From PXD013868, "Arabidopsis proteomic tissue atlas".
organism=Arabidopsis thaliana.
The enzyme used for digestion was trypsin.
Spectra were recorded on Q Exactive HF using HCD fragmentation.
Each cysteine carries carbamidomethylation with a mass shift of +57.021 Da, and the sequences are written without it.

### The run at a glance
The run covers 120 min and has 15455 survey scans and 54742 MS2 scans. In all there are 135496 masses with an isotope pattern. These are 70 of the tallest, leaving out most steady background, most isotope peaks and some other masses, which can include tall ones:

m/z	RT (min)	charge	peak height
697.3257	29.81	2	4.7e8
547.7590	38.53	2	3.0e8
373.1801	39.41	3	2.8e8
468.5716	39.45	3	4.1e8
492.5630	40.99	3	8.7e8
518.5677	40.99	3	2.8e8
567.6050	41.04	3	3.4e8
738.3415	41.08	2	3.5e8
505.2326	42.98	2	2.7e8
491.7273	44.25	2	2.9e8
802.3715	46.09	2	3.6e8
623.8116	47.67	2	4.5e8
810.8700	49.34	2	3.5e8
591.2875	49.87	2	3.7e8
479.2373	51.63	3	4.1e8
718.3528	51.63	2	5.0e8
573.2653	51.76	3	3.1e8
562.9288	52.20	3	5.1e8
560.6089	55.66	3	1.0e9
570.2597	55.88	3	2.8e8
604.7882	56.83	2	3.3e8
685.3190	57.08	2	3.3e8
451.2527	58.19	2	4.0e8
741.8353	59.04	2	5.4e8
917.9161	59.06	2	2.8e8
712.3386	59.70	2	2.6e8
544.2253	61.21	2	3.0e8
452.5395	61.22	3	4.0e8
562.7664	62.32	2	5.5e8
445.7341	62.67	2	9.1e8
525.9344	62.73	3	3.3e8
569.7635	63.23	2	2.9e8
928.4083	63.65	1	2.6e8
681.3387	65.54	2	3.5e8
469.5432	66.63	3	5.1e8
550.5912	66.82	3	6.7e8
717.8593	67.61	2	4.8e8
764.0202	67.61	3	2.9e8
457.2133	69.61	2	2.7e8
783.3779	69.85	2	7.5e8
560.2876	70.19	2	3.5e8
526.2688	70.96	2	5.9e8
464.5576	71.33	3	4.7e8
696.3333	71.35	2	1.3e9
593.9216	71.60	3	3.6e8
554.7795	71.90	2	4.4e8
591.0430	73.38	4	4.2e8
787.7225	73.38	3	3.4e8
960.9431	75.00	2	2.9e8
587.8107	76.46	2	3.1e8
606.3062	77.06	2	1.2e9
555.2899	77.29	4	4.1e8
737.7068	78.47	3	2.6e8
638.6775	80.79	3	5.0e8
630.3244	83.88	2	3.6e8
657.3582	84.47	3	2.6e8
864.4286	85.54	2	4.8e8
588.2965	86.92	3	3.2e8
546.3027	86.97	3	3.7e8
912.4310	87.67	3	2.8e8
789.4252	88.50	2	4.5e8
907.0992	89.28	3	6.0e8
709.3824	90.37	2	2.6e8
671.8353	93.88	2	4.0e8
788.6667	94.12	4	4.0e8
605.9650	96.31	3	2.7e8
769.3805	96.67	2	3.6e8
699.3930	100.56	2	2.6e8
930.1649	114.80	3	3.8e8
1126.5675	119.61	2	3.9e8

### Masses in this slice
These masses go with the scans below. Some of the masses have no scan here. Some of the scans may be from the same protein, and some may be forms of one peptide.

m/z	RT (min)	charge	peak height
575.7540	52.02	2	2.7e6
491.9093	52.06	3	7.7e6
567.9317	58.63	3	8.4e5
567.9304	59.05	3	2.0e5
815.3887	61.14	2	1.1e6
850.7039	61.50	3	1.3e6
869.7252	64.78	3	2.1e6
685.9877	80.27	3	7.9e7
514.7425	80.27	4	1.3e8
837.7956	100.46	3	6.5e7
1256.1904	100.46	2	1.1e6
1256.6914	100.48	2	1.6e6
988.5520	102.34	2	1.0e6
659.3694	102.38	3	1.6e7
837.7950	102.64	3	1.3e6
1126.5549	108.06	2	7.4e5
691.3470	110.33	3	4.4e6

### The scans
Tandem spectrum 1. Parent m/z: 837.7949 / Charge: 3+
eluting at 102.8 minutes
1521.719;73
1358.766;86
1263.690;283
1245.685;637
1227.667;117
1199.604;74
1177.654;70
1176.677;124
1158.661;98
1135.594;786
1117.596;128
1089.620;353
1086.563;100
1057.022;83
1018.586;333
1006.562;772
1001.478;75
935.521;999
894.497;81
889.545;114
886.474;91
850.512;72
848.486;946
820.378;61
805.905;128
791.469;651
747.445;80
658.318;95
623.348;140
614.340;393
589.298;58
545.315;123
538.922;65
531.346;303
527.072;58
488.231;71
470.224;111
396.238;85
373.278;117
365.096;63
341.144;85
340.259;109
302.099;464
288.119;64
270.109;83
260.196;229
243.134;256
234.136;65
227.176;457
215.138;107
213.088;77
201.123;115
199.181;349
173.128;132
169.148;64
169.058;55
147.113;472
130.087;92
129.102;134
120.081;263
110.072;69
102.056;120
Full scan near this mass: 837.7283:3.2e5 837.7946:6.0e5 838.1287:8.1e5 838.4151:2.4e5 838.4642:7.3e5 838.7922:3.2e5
Candidate: LLILEHGLEASSIEASGPYGTLLK (0.99)
Source protein: Dihydrolipoyllysine-residue acetyltransferase component 1 of pyruvate dehydrogenase complex, mitochondrial (LTA3, Q0WQF7)
Fragment assignments:
- y1, 147.113
- y2, 260.196
- y3, 373.278
- y5, 531.346
- y7, 791.469
- y7 2+, 396.238
- y8, 848.486
- y9, 935.521
- y10, 1006.562
- y11, 1135.594
- y21 2+, 1086.563
- b2, 227.176
- b3, 340.259
- b8, 889.545
- b9, 1018.586
- b10, 1089.620
- b10 2+, 545.315
- b11, 1176.677
- b12, 1263.690
- y1-H2O, 129.102
- y1-NH3, 130.087
- y11-H2O, 1117.596
- b11-H2O, 1158.661
- b12-H2O, 1245.685
- b12-H2O 2+, 623.348
- b13-H2O, 1358.766
- a2, 199.181
- internal-SI-CO, 173.128
- internal-SI, 201.123
- internal-TL, 215.138
- internal-LE, 243.134
- internal-EAS-H2O, 270.109
- internal-EAS, 288.119
- E immonium, 102.056
- H immonium, 110.072

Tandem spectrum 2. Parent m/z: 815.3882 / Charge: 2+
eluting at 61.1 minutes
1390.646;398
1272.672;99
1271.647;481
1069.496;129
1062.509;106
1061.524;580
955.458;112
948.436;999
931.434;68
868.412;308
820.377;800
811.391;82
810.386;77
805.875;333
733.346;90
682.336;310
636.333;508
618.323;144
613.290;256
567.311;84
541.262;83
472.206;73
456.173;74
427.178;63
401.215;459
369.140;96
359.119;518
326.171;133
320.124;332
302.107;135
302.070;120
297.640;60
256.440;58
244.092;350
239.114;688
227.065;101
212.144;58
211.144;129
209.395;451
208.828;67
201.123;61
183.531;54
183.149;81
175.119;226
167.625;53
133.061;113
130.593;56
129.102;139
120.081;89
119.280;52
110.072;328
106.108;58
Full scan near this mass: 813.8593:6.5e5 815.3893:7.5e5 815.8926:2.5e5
Candidate: DQDPLLQSDSENIR (0.99)
Source protein: hypothetical protein (AT9943_LOCUS14115, A0A7G2EU95)
Fragment assignments:
- y1, 175.119
- y5, 618.323
- y6, 733.346
- y7, 820.377
- y8, 948.436
- y9, 1061.524
- y11, 1271.647
- y11 2+, 636.333
- b2, 244.092
- b3, 359.119
- b4, 456.173
- b6, 682.336
- b7, 810.386
- b2-NH3, 227.065
- internal-PL-CO, 183.149
- internal-PL, 211.144
- internal-DPL, 326.171

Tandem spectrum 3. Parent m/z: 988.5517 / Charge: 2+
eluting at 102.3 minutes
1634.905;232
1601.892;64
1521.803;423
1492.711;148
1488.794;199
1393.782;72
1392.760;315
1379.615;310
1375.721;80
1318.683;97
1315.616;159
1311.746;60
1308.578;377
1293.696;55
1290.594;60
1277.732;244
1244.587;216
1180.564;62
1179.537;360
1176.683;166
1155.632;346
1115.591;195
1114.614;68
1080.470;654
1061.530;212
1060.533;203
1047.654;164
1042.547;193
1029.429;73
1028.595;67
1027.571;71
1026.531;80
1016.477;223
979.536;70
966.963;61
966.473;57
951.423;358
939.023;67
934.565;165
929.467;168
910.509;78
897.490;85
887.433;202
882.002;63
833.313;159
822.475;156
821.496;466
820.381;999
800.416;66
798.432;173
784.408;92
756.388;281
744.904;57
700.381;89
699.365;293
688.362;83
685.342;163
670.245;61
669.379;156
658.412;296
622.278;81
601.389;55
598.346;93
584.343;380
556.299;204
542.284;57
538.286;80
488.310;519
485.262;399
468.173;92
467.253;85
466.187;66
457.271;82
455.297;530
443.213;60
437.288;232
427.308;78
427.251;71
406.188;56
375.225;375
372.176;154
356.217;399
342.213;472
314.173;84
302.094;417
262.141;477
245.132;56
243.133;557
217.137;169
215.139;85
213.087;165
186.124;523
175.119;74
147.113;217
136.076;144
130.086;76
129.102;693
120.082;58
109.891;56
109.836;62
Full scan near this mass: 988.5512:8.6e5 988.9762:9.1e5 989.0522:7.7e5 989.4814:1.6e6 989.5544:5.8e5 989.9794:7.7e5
Candidate: VGGKLEDTELIYGILIDK (0.99)
Source protein: T-complex protein 1 subunit epsilon (CCT5, O04450)
Fragment assignments:
- y1, 147.113
- y2, 262.141
- y3, 375.225
- y4, 488.310
- y5, 601.389
- y6, 658.412
- y8, 934.565
- y9, 1047.654
- y10, 1176.683
- y11, 1277.732
- y12, 1392.760
- y13, 1521.803
- y14, 1634.905
- y15 2+, 882.002
- y16 2+, 910.509
- y17 2+, 939.023
- b4, 342.213
- b5, 455.297
- b6, 584.343
- b7, 699.365
- b8, 800.416
- b9, 929.467
- b10, 1042.547
- b11, 1155.632
- b12, 1318.683
- b13, 1375.721
- b13 2+, 688.362
- b14, 1488.794
- b14 2+, 744.904
- b15, 1601.892
- y1-NH3, 130.086
- b5-H2O, 437.288
- a2, 129.102
- a3, 186.124
- precursor-H2O 2+, 979.536
- internal-TELI, 457.271
- Y immonium, 136.076
Probably co-isolated: LELELAEVEMPGLM(ox)ACR (2+, m/z 988.98): y1 175.119, b2 243.133, b3 356.217, y3 406.188, b4 485.262, b5 598.346, b7 798.432, y7 820.381, b8 897.490, y8 951.423, y9 1080.470, y10 1179.537, y11 1308.578, y12 1379.615

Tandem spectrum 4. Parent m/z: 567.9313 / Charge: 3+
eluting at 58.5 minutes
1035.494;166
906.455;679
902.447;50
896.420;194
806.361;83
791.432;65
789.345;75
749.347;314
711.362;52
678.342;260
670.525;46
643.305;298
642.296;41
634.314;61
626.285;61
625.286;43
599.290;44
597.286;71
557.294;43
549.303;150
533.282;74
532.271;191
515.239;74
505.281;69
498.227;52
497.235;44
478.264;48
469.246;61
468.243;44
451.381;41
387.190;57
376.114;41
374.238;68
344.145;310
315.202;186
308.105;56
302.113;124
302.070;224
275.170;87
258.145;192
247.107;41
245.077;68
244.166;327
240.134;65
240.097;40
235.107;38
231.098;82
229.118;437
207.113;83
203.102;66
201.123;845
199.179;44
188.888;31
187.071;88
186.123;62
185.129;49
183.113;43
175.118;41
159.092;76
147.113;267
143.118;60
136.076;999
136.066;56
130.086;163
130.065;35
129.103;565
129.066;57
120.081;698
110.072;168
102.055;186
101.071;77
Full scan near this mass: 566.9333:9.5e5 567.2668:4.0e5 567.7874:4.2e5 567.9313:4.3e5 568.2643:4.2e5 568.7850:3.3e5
Candidate: KQEQ(deam)QYFDEMVQK (0.50); KQ(deam)EQQYFDEMVQK (0.40); KQEQQ(deam)YFDEMVQK (0.05)
Source protein: T-complex protein 1 subunit epsilon (CCT5, O04450)
Fragment assignments (best match):
- y1, 147.113
- y2, 275.170
- y3, 374.238
- y4, 505.281
- y5, 634.314
- y6, 749.347
- y7, 896.420
- b4, 515.239
- b5, 643.305
- b6, 806.361
- y1-H2O, 129.103
- y1-NH3, 130.086
- y2-NH3, 258.145
- b2-NH3, 240.134
- b2-H2O 2+, 120.081
- b4-H2O, 497.235
- b4-NH3, 498.227
- b5-H2O, 625.286
- b5-NH3, 626.285
- b6-NH3, 789.345
- internal-DEM, 376.114
- Q immonium, 101.071
- E immonium, 102.055
- Y immonium, 136.076

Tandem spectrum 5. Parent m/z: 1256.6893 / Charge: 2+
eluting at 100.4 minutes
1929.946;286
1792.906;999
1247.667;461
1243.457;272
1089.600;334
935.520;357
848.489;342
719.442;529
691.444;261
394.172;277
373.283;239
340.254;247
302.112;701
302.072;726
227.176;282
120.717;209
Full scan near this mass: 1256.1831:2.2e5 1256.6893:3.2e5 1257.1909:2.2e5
Candidate: LLILEHGLEASSIEASGPYGTLLK as its M+1 isotope (0.90)
Source protein: Dihydrolipoyllysine-residue acetyltransferase component 1 of pyruvate dehydrogenase complex, mitochondrial (LTA3, Q0WQF7)
Fragment assignments:
- y3, 373.283
- y8, 848.489
- y9, 935.520
- y18, 1792.906
- b2, 227.176
- b3, 340.254
- b6, 719.442
- precursor-NH3 2+, 1247.667

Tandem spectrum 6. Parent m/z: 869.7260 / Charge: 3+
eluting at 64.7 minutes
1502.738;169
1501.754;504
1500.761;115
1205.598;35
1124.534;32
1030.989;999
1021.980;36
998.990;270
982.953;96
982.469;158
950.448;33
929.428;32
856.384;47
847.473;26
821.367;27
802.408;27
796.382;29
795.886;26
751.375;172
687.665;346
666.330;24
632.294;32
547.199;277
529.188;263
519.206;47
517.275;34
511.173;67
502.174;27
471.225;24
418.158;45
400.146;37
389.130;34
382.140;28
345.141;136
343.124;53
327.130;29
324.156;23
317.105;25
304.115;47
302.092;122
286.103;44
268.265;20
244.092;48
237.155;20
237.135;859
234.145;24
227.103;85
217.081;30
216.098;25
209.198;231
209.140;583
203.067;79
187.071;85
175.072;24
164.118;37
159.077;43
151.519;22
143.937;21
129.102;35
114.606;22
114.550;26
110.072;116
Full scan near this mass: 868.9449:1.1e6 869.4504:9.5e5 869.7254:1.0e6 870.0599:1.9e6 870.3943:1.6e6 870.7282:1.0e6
Candidate: SDTGGEPPEFGAAADGDADRNM(ox)ILGK (0.90)
Source protein: Probable phosphoglucomutase, cytoplasmic 1 (At1g23190, O49299)
Fragment assignments:
- y7, 847.473
- y9 2+, 517.275
- y11, 1205.598
- y16 2+, 795.886
- y19 2+, 982.469
- y20 2+, 1030.989
- b2, 203.067
- b3, 304.115
- b5, 418.158
- b6, 547.199
- y1-H2O, 129.102
- y20-CH4SO 2+, 998.990
- y20-H2O 2+, 1021.980
- b3-H2O, 286.103
- b4-H2O, 343.124
- b5-H2O, 400.146
- b6-H2O, 529.188
- a2, 175.072
- a6, 519.206
- internal-TGG, 216.098
- internal-GGE, 244.092
- internal-EPP, 324.156
- internal-TGGE, 345.141
- internal-PPEF, 471.225
- y16 2+ isotope, 796.382

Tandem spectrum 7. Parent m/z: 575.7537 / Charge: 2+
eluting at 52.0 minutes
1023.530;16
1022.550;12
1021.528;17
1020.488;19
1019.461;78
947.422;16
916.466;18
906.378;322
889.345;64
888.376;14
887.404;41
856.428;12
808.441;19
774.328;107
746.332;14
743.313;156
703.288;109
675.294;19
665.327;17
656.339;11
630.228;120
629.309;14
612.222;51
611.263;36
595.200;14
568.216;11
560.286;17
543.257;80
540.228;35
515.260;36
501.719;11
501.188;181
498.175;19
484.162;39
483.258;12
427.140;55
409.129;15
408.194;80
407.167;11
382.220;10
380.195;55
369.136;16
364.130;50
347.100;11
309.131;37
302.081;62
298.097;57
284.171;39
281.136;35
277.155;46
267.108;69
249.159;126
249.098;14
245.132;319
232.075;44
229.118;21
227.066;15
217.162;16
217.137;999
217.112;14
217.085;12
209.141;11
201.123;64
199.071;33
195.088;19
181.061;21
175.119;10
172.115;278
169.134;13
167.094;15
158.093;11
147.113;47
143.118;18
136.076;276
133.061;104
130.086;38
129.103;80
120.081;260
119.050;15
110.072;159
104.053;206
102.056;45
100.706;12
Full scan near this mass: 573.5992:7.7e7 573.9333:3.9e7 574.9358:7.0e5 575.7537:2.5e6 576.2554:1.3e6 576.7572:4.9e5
Candidate: MLYIEHCAN (0.99)
Source protein: T-complex protein 1 subunit epsilon (CCT5, O04450)
Fragment assignments:
- y1, 133.061
- y3, 364.130
- y4, 501.188
- y5, 630.228
- y6, 743.313
- y7, 906.378
- y8, 1019.461
- b2, 245.132
- b3, 408.194
- y3-NH3, 347.100
- y4-NH3, 484.162
- y5-H2O, 612.222
- y7-NH3, 889.345
- y8-NH3 2+, 501.719
- a2, 217.137
- internal-CA, 232.075
- internal-EH-H2O, 249.098
- internal-LY-CO, 249.159
- internal-EH, 267.108
- internal-LY, 277.155
- internal-HC, 298.097
- internal-HCA, 369.136
- internal-IEH, 380.195
- internal-EHC-H2O, 409.129
- internal-EHC, 427.140
- internal-EHCA, 498.175
- internal-YIEH, 543.257
- E immonium, 102.056
- M immonium, 104.053
- H immonium, 110.072
- Y immonium, 136.076

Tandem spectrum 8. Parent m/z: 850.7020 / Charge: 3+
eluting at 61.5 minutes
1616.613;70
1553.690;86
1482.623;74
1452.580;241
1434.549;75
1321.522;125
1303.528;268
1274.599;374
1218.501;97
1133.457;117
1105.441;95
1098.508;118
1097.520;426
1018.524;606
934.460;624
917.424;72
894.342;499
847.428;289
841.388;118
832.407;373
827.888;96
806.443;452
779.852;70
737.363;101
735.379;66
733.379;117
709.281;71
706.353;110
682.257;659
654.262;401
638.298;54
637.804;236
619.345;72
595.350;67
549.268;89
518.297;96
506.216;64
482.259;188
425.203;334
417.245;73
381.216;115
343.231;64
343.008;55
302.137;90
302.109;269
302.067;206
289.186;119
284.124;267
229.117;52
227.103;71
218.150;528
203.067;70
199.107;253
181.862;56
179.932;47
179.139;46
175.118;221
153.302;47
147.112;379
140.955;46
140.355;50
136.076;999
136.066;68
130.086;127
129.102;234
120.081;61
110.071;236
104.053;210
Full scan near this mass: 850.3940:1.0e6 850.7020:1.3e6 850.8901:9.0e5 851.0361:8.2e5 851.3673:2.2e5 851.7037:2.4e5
Candidate: DSVLYDHGMDSTMYSNNTTQAAK as its M+1 isotope (0.99)
Source protein: Ubiquitin carboxyl-terminal hydrolase 15 (UBP15, Q9FPS9)
Fragment assignments:
- y1, 147.112
- y2, 218.150
- y3, 289.186
- y4, 417.245
- y5, 518.297
- y6, 619.345
- y7, 733.379
- y8, 847.428
- y9, 934.460
- y10, 1097.520
- y10 2+, 549.268
- b2, 203.067
- b3, 302.137
- b10, 1133.457
- b12, 1321.522
- b13, 1452.580
- y1-H2O, 129.102
- y1-NH3, 130.086
- y9-NH3, 917.424
- b3-H2O, 284.124
- b12-H2O, 1303.528
- b13-H2O, 1434.549
- M immonium, 104.053
- H immonium, 110.071
- Y immonium, 136.076

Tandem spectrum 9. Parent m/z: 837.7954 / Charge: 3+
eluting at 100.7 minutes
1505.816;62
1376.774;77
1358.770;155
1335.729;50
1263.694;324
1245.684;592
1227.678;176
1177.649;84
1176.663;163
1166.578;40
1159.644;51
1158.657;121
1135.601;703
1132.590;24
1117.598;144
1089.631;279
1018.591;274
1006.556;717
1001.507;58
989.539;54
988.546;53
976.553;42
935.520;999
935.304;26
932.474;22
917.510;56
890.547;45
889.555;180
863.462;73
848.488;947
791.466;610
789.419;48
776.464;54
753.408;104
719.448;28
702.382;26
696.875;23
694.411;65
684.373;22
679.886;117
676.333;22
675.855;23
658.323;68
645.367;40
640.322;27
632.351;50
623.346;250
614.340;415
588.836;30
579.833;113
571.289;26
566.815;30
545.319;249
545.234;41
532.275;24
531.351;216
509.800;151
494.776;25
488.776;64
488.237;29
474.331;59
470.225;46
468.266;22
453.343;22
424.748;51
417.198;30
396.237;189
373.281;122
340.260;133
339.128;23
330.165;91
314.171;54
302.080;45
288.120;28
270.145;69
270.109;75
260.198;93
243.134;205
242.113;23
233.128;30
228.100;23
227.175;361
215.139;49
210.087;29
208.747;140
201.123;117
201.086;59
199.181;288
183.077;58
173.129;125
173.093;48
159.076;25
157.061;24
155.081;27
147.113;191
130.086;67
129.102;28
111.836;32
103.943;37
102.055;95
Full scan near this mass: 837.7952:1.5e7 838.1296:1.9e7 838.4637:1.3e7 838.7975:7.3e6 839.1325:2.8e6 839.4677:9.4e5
The same precursor as scan 1, but 2 min earlier. The peaks in common include scan 1's y3, y5, y7, y7 2+, y8, y9, y10 and y11.
Candidate: LLILEHGLEASSIEASGPYGTLLK (0.99)
Source protein: Dihydrolipoyllysine-residue acetyltransferase component 1 of pyruvate dehydrogenase complex, mitochondrial (LTA3, Q0WQF7)
Fragment assignments:
- y1, 147.113
- y2, 260.198
- y3, 373.281
- y4, 474.331
- y5, 531.351
- y6, 694.411
- y7, 791.466
- y7 2+, 396.237
- y8, 848.488
- y8 2+, 424.748
- y9, 935.520
- y9 2+, 468.266
- y10, 1006.556
- y11, 1135.601
- b2, 227.175
- b3, 340.260
- b4, 453.343
- b6, 719.448
- b7, 776.464
- b8, 889.555
- b9, 1018.591
- b9 2+, 509.800
- b10, 1089.631
- b10 2+, 545.319
- b11, 1176.663
- b11 2+, 588.836
- b12, 1263.694
- b12 2+, 632.351
- b13, 1376.774
- b14, 1505.816
- b14 2+, 753.408
- y1-H2O, 129.102
- y1-NH3, 130.086
- y9-H2O, 917.510
- y10-H2O, 988.546
- y10-NH3, 989.539
- y10-H2O 2+, 494.776
- y11-H2O, 1117.598
- b11-H2O, 1158.657
- b11-H2O 2+, 579.833
- b12-H2O, 1245.684
- b12-H2O 2+, 623.346
- b13-H2O, 1358.770
- b13-H2O 2+, 679.886
- a2, 199.181
- internal-GP, 155.081
- internal-AS, 159.076
- internal-EA-CO, 173.093
- internal-SI-CO, 173.129
- internal-EA-H2O, 183.077
- internal-EA, 201.086
- internal-SI, 201.123
- internal-TL, 215.139
- internal-SGP, 242.113
- internal-LE, 243.134
- internal-EAS-H2O, 270.109
- internal-EAS, 288.120
- internal-LEA, 314.171
- internal-SIE, 330.165
- internal-SSIE, 417.198
- internal-PYGTL, 532.275
- E immonium, 102.055

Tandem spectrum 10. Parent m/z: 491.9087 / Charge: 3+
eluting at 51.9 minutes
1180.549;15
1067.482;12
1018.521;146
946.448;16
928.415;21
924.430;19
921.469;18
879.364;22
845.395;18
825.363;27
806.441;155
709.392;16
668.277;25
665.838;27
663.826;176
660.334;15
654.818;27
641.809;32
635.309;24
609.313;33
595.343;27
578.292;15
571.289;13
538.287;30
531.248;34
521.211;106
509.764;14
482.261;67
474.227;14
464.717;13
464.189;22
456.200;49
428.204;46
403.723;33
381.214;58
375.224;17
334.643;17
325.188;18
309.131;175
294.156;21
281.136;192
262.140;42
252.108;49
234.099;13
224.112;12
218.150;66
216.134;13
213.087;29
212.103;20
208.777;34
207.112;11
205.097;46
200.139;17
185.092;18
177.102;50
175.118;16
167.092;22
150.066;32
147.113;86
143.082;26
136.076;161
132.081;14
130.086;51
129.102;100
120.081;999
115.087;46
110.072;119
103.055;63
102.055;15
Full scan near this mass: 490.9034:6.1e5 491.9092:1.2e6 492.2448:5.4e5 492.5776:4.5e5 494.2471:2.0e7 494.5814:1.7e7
Candidate: FGGGHPDPNLTYAK (0.99)
Source protein: Probable phosphoglucomutase, cytoplasmic 1 (At1g23190, O49299) (or a close relative)
Fragment assignments:
- y1, 147.113
- y2, 218.150
- y3, 381.214
- y4, 482.261
- y5, 595.343
- y6, 709.392
- y7, 806.441
- y7 2+, 403.723
- y8, 921.469
- y9, 1018.521
- y9 2+, 509.764
- y10 2+, 578.292
- y12 2+, 635.309
- y13 2+, 663.826
- b2, 205.097
- b5, 456.200
- b7, 668.277
- b7 2+, 334.643
- y1-H2O, 129.102
- y1-NH3, 130.086
- y2-H2O, 200.139
- y13-H2O 2+, 654.818
- a2, 177.102
- a5, 428.204
- internal-PD-CO, 185.092
- internal-PN, 212.103
- internal-PD, 213.087
- internal-GGH, 252.108
- internal-GGGH, 309.131
- internal-PNL, 325.188
- internal-PNLTYA, 660.334
- H immonium, 110.072
- F immonium, 120.081
- Y immonium, 136.076

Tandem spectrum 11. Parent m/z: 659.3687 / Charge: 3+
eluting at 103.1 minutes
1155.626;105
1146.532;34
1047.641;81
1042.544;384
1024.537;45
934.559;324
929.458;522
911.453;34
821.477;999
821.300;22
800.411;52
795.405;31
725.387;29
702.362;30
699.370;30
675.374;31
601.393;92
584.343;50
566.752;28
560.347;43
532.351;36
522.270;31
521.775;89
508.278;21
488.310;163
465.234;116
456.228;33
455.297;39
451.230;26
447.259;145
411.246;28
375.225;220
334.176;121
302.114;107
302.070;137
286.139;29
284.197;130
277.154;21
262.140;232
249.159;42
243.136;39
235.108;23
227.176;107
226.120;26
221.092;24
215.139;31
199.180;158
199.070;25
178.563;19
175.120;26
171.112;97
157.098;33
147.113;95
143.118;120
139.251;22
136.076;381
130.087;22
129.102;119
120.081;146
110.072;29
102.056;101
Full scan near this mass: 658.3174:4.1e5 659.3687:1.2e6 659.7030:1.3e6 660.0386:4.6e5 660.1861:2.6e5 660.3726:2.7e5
Same neutral mass as scan 3, at another charge. Recurring here: scan 3's b11, y1, y2, y3, y4, y5, y8 and y9.
Candidate: VGGKLEDTELIYGILIDK (0.99)
Source protein: T-complex protein 1 subunit epsilon (CCT5, O04450)
Fragment assignments:
- y1, 147.113
- y2, 262.140
- y3, 375.225
- y4, 488.310
- y5, 601.393
- y7, 821.477
- y7 2+, 411.246
- y8, 934.559
- y9, 1047.641
- b2, 157.098
- b5, 455.297
- b6, 584.343
- b7, 699.370
- b8, 800.411
- b9, 929.458
- b9 2+, 465.234
- b10, 1042.544
- b10 2+, 521.775
- b11, 1155.626
- y1-NH3, 130.087
- b9-H2O, 911.453
- b9-H2O 2+, 456.228
- b10-H2O, 1024.537
- a2, 129.102
- internal-GI-CO, 143.118
- internal-GI, 171.112
- internal-LI-CO, 199.180
- internal-LE-CO, 215.139
- internal-YG, 221.092
- internal-LI, 227.176
- internal-LE, 243.136
- internal-IY-CO, 249.159
- internal-IY, 277.154
- internal-GIL, 284.197
- internal-IYG, 334.176
- internal-LIYG, 447.259
- E immonium, 102.056
- Y immonium, 136.076

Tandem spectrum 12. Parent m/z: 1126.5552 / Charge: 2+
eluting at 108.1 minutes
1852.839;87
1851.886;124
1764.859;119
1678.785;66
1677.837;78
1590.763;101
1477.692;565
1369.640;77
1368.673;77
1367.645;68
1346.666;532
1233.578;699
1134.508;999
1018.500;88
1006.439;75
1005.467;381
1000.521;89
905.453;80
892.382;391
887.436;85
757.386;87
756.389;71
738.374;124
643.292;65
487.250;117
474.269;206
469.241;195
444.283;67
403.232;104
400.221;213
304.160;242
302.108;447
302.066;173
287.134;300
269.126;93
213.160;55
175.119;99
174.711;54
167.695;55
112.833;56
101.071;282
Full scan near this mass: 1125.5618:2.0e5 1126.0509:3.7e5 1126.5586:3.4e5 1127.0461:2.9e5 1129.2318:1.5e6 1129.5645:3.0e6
Candidate: ASQLSSSLMLVELCEEAVER as its M+1 isotope (0.99)
Source protein: hypothetical protein (AT9943_LOCUS14115, A0A7G2EU95)
Fragment assignments:
- y1, 175.119
- y2, 304.160
- y3, 403.232
- y4, 474.269
- y7, 892.382
- y8, 1005.467
- y9, 1134.508
- y10, 1233.578
- y11, 1346.666
- y12, 1477.692
- y13, 1590.763
- y14, 1677.837
- y15, 1764.859
- y16, 1851.886
- b3, 287.134
- b4, 400.221
- b5, 487.250
- b9, 905.453
- b3-H2O, 269.126
- b5-H2O, 469.241
- b7-H2O, 643.292
- b8-H2O, 756.389
- b8-NH3, 757.386
- b9-H2O, 887.436
- b10-H2O, 1000.521
- internal-LV, 213.160
- Q immonium, 101.071

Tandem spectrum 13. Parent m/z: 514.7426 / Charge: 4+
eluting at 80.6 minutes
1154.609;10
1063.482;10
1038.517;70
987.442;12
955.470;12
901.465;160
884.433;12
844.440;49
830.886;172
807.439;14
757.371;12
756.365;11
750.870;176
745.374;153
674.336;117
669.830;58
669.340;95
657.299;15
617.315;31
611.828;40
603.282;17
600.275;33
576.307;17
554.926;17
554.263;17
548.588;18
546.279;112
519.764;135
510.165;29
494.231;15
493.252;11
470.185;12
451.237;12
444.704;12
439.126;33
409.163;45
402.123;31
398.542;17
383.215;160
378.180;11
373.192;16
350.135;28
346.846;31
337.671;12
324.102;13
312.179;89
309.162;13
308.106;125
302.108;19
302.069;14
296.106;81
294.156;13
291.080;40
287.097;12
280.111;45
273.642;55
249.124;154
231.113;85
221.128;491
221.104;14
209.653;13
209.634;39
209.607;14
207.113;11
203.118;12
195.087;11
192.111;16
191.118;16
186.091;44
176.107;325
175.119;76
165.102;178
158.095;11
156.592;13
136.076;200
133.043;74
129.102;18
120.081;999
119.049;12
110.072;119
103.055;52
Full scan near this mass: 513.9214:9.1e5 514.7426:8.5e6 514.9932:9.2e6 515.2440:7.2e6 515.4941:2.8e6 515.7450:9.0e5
Candidate: FTFCYDALHGVAGAYAHR (0.99)
Source protein: Probable phosphoglucomutase, cytoplasmic 1 (At1g23190, O49299) (or a close relative)
Fragment assignments:
- y1, 175.119
- y2, 312.179
- y2 2+, 156.592
- y3, 383.215
- y3 2+, 192.111
- y4, 546.279
- y4 2+, 273.642
- y5, 617.315
- y5 2+, 309.162
- y6, 674.336
- y6 2+, 337.671
- y7, 745.374
- y7 2+, 373.192
- y8, 844.440
- y9, 901.465
- y9 2+, 451.237
- y10, 1038.517
- y10 2+, 519.764
- y10 3+, 346.846
- y11 2+, 576.307
- y12 2+, 611.828
- y13 2+, 669.340
- y14 2+, 750.870
- y15 2+, 830.886
- y15 3+, 554.263
- y16 3+, 603.282
- b2, 249.124
- y1-NH3, 158.095
- y9-NH3, 884.433
- b2-H2O, 231.113
- b3-H2O, 378.180
- a2, 221.128
- internal-HG, 195.087
- internal-FC-CO, 280.111
- internal-HGV, 294.156
- internal-CY-CO, 296.106
- internal-FC, 308.106
- internal-CY, 324.102
- internal-YDA, 350.135
- internal-CYD, 439.126
- internal-CYDA, 510.165
- H immonium, 110.072
- F immonium, 120.081
- C(cam) immonium, 133.043
- Y immonium, 136.076

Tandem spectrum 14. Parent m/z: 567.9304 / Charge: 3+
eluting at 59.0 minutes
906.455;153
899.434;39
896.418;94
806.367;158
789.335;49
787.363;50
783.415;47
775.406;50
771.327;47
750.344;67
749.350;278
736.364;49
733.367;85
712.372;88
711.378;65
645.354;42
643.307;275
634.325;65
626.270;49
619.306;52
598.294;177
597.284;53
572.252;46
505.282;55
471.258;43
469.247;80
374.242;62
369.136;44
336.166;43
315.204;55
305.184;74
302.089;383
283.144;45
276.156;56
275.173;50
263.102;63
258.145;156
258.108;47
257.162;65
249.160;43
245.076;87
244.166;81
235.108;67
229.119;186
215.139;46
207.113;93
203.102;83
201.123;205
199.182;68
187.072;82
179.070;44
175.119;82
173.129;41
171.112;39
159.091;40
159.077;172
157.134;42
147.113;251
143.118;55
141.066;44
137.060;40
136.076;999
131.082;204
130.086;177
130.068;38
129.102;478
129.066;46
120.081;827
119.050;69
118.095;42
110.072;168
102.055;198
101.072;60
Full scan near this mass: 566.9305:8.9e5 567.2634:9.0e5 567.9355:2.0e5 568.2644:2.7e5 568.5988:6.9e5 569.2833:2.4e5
Candidate: KQEQ(deam)QYFDEMVQK (0.40); KQEQQ(deam)YFDEMVQK (0.35); KQ(deam)EQQYFDEMVQK (0.20)
Source protein: T-complex protein 1 subunit epsilon (CCT5, O04450)
Fragment assignments (best match):
- y1, 147.113
- y2, 275.173
- y3, 374.242
- y4, 505.282
- y5, 634.325
- y6, 749.350
- y7, 896.418
- b2, 257.162
- b5, 643.307
- b6, 806.367
- y1-H2O, 129.102
- y1-NH3, 130.086
- y2-NH3, 258.145
- b2-H2O 2+, 120.081
- b5-NH3, 626.270
- b6-NH3, 789.335
- internal-FD-CO, 235.108
- internal-DE, 245.076
- internal-QE, 258.108
- internal-FD, 263.102
- Q immonium, 101.072
- E immonium, 102.055
- Y immonium, 136.076

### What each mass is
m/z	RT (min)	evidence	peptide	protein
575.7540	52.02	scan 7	MLYIEHCAN	CCT5
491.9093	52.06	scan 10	FGGGHPDPNLTYAK	At1g23190 (or a close relative)
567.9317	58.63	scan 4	KQEQ(deam)QYFDEMVQK (site uncertain)	CCT5
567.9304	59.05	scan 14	KQEQ(deam)QYFDEMVQK (site uncertain)	CCT5
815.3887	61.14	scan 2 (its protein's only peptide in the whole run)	DQDPLLQSDSENIR	hypothetical protein (A0A7G2EU95) (rests on one peptide)
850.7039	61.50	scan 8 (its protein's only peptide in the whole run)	DSVLYDHGMDSTMYSNNTTQAAK as its M+1 isotope	UBP15 (rests on one peptide)
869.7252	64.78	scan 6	SDTGGEPPEFGAAADGDADRNM(ox)ILGK	At1g23190
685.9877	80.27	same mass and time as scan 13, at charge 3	FTFCYDALHGVAGAYAHR	At1g23190 (or a close relative)
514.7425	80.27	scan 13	FTFCYDALHGVAGAYAHR	At1g23190 (or a close relative)
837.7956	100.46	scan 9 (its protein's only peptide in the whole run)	LLILEHGLEASSIEASGPYGTLLK	LTA3 (rests on one peptide)
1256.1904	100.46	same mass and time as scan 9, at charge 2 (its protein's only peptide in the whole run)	LLILEHGLEASSIEASGPYGTLLK	LTA3 (rests on one peptide)
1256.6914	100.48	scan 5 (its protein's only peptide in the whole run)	LLILEHGLEASSIEASGPYGTLLK as its M+1 isotope	LTA3 (rests on one peptide)
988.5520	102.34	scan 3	VGGKLEDTELIYGILIDK	CCT5
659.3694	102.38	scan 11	VGGKLEDTELIYGILIDK	CCT5
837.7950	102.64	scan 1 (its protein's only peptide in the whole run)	LLILEHGLEASSIEASGPYGTLLK	LTA3 (rests on one peptide)
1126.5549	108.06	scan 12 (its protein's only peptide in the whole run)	ASQLSSSLMLVELCEEAVER as its M+1 isotope	hypothetical protein (A0A7G2EU95) (rests on one peptide)
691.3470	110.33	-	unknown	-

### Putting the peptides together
- Scans 2 and 12: 2 peptides of hypothetical protein (AT9943_LOCUS14115, A0A7G2EU95). These scans cover residues 408-427 and 551-564 of its 1273 residues.
- Scans 3, 4, 7, 11 and 14: 3 peptides of T-complex protein 1 subunit epsilon (CCT5, O04450). These scans cover residues 211-228, 275-287 and 367-375 of its 535 residues.
- Scans 6, 10 and 13: 3 peptides of Probable phosphoglucomutase, cytoplasmic 1 (At1g23190, O49299). These scans cover residues 222-239, 261-274 and 285-310 of its 583 residues. 2 of the peptides could also come from a close relative.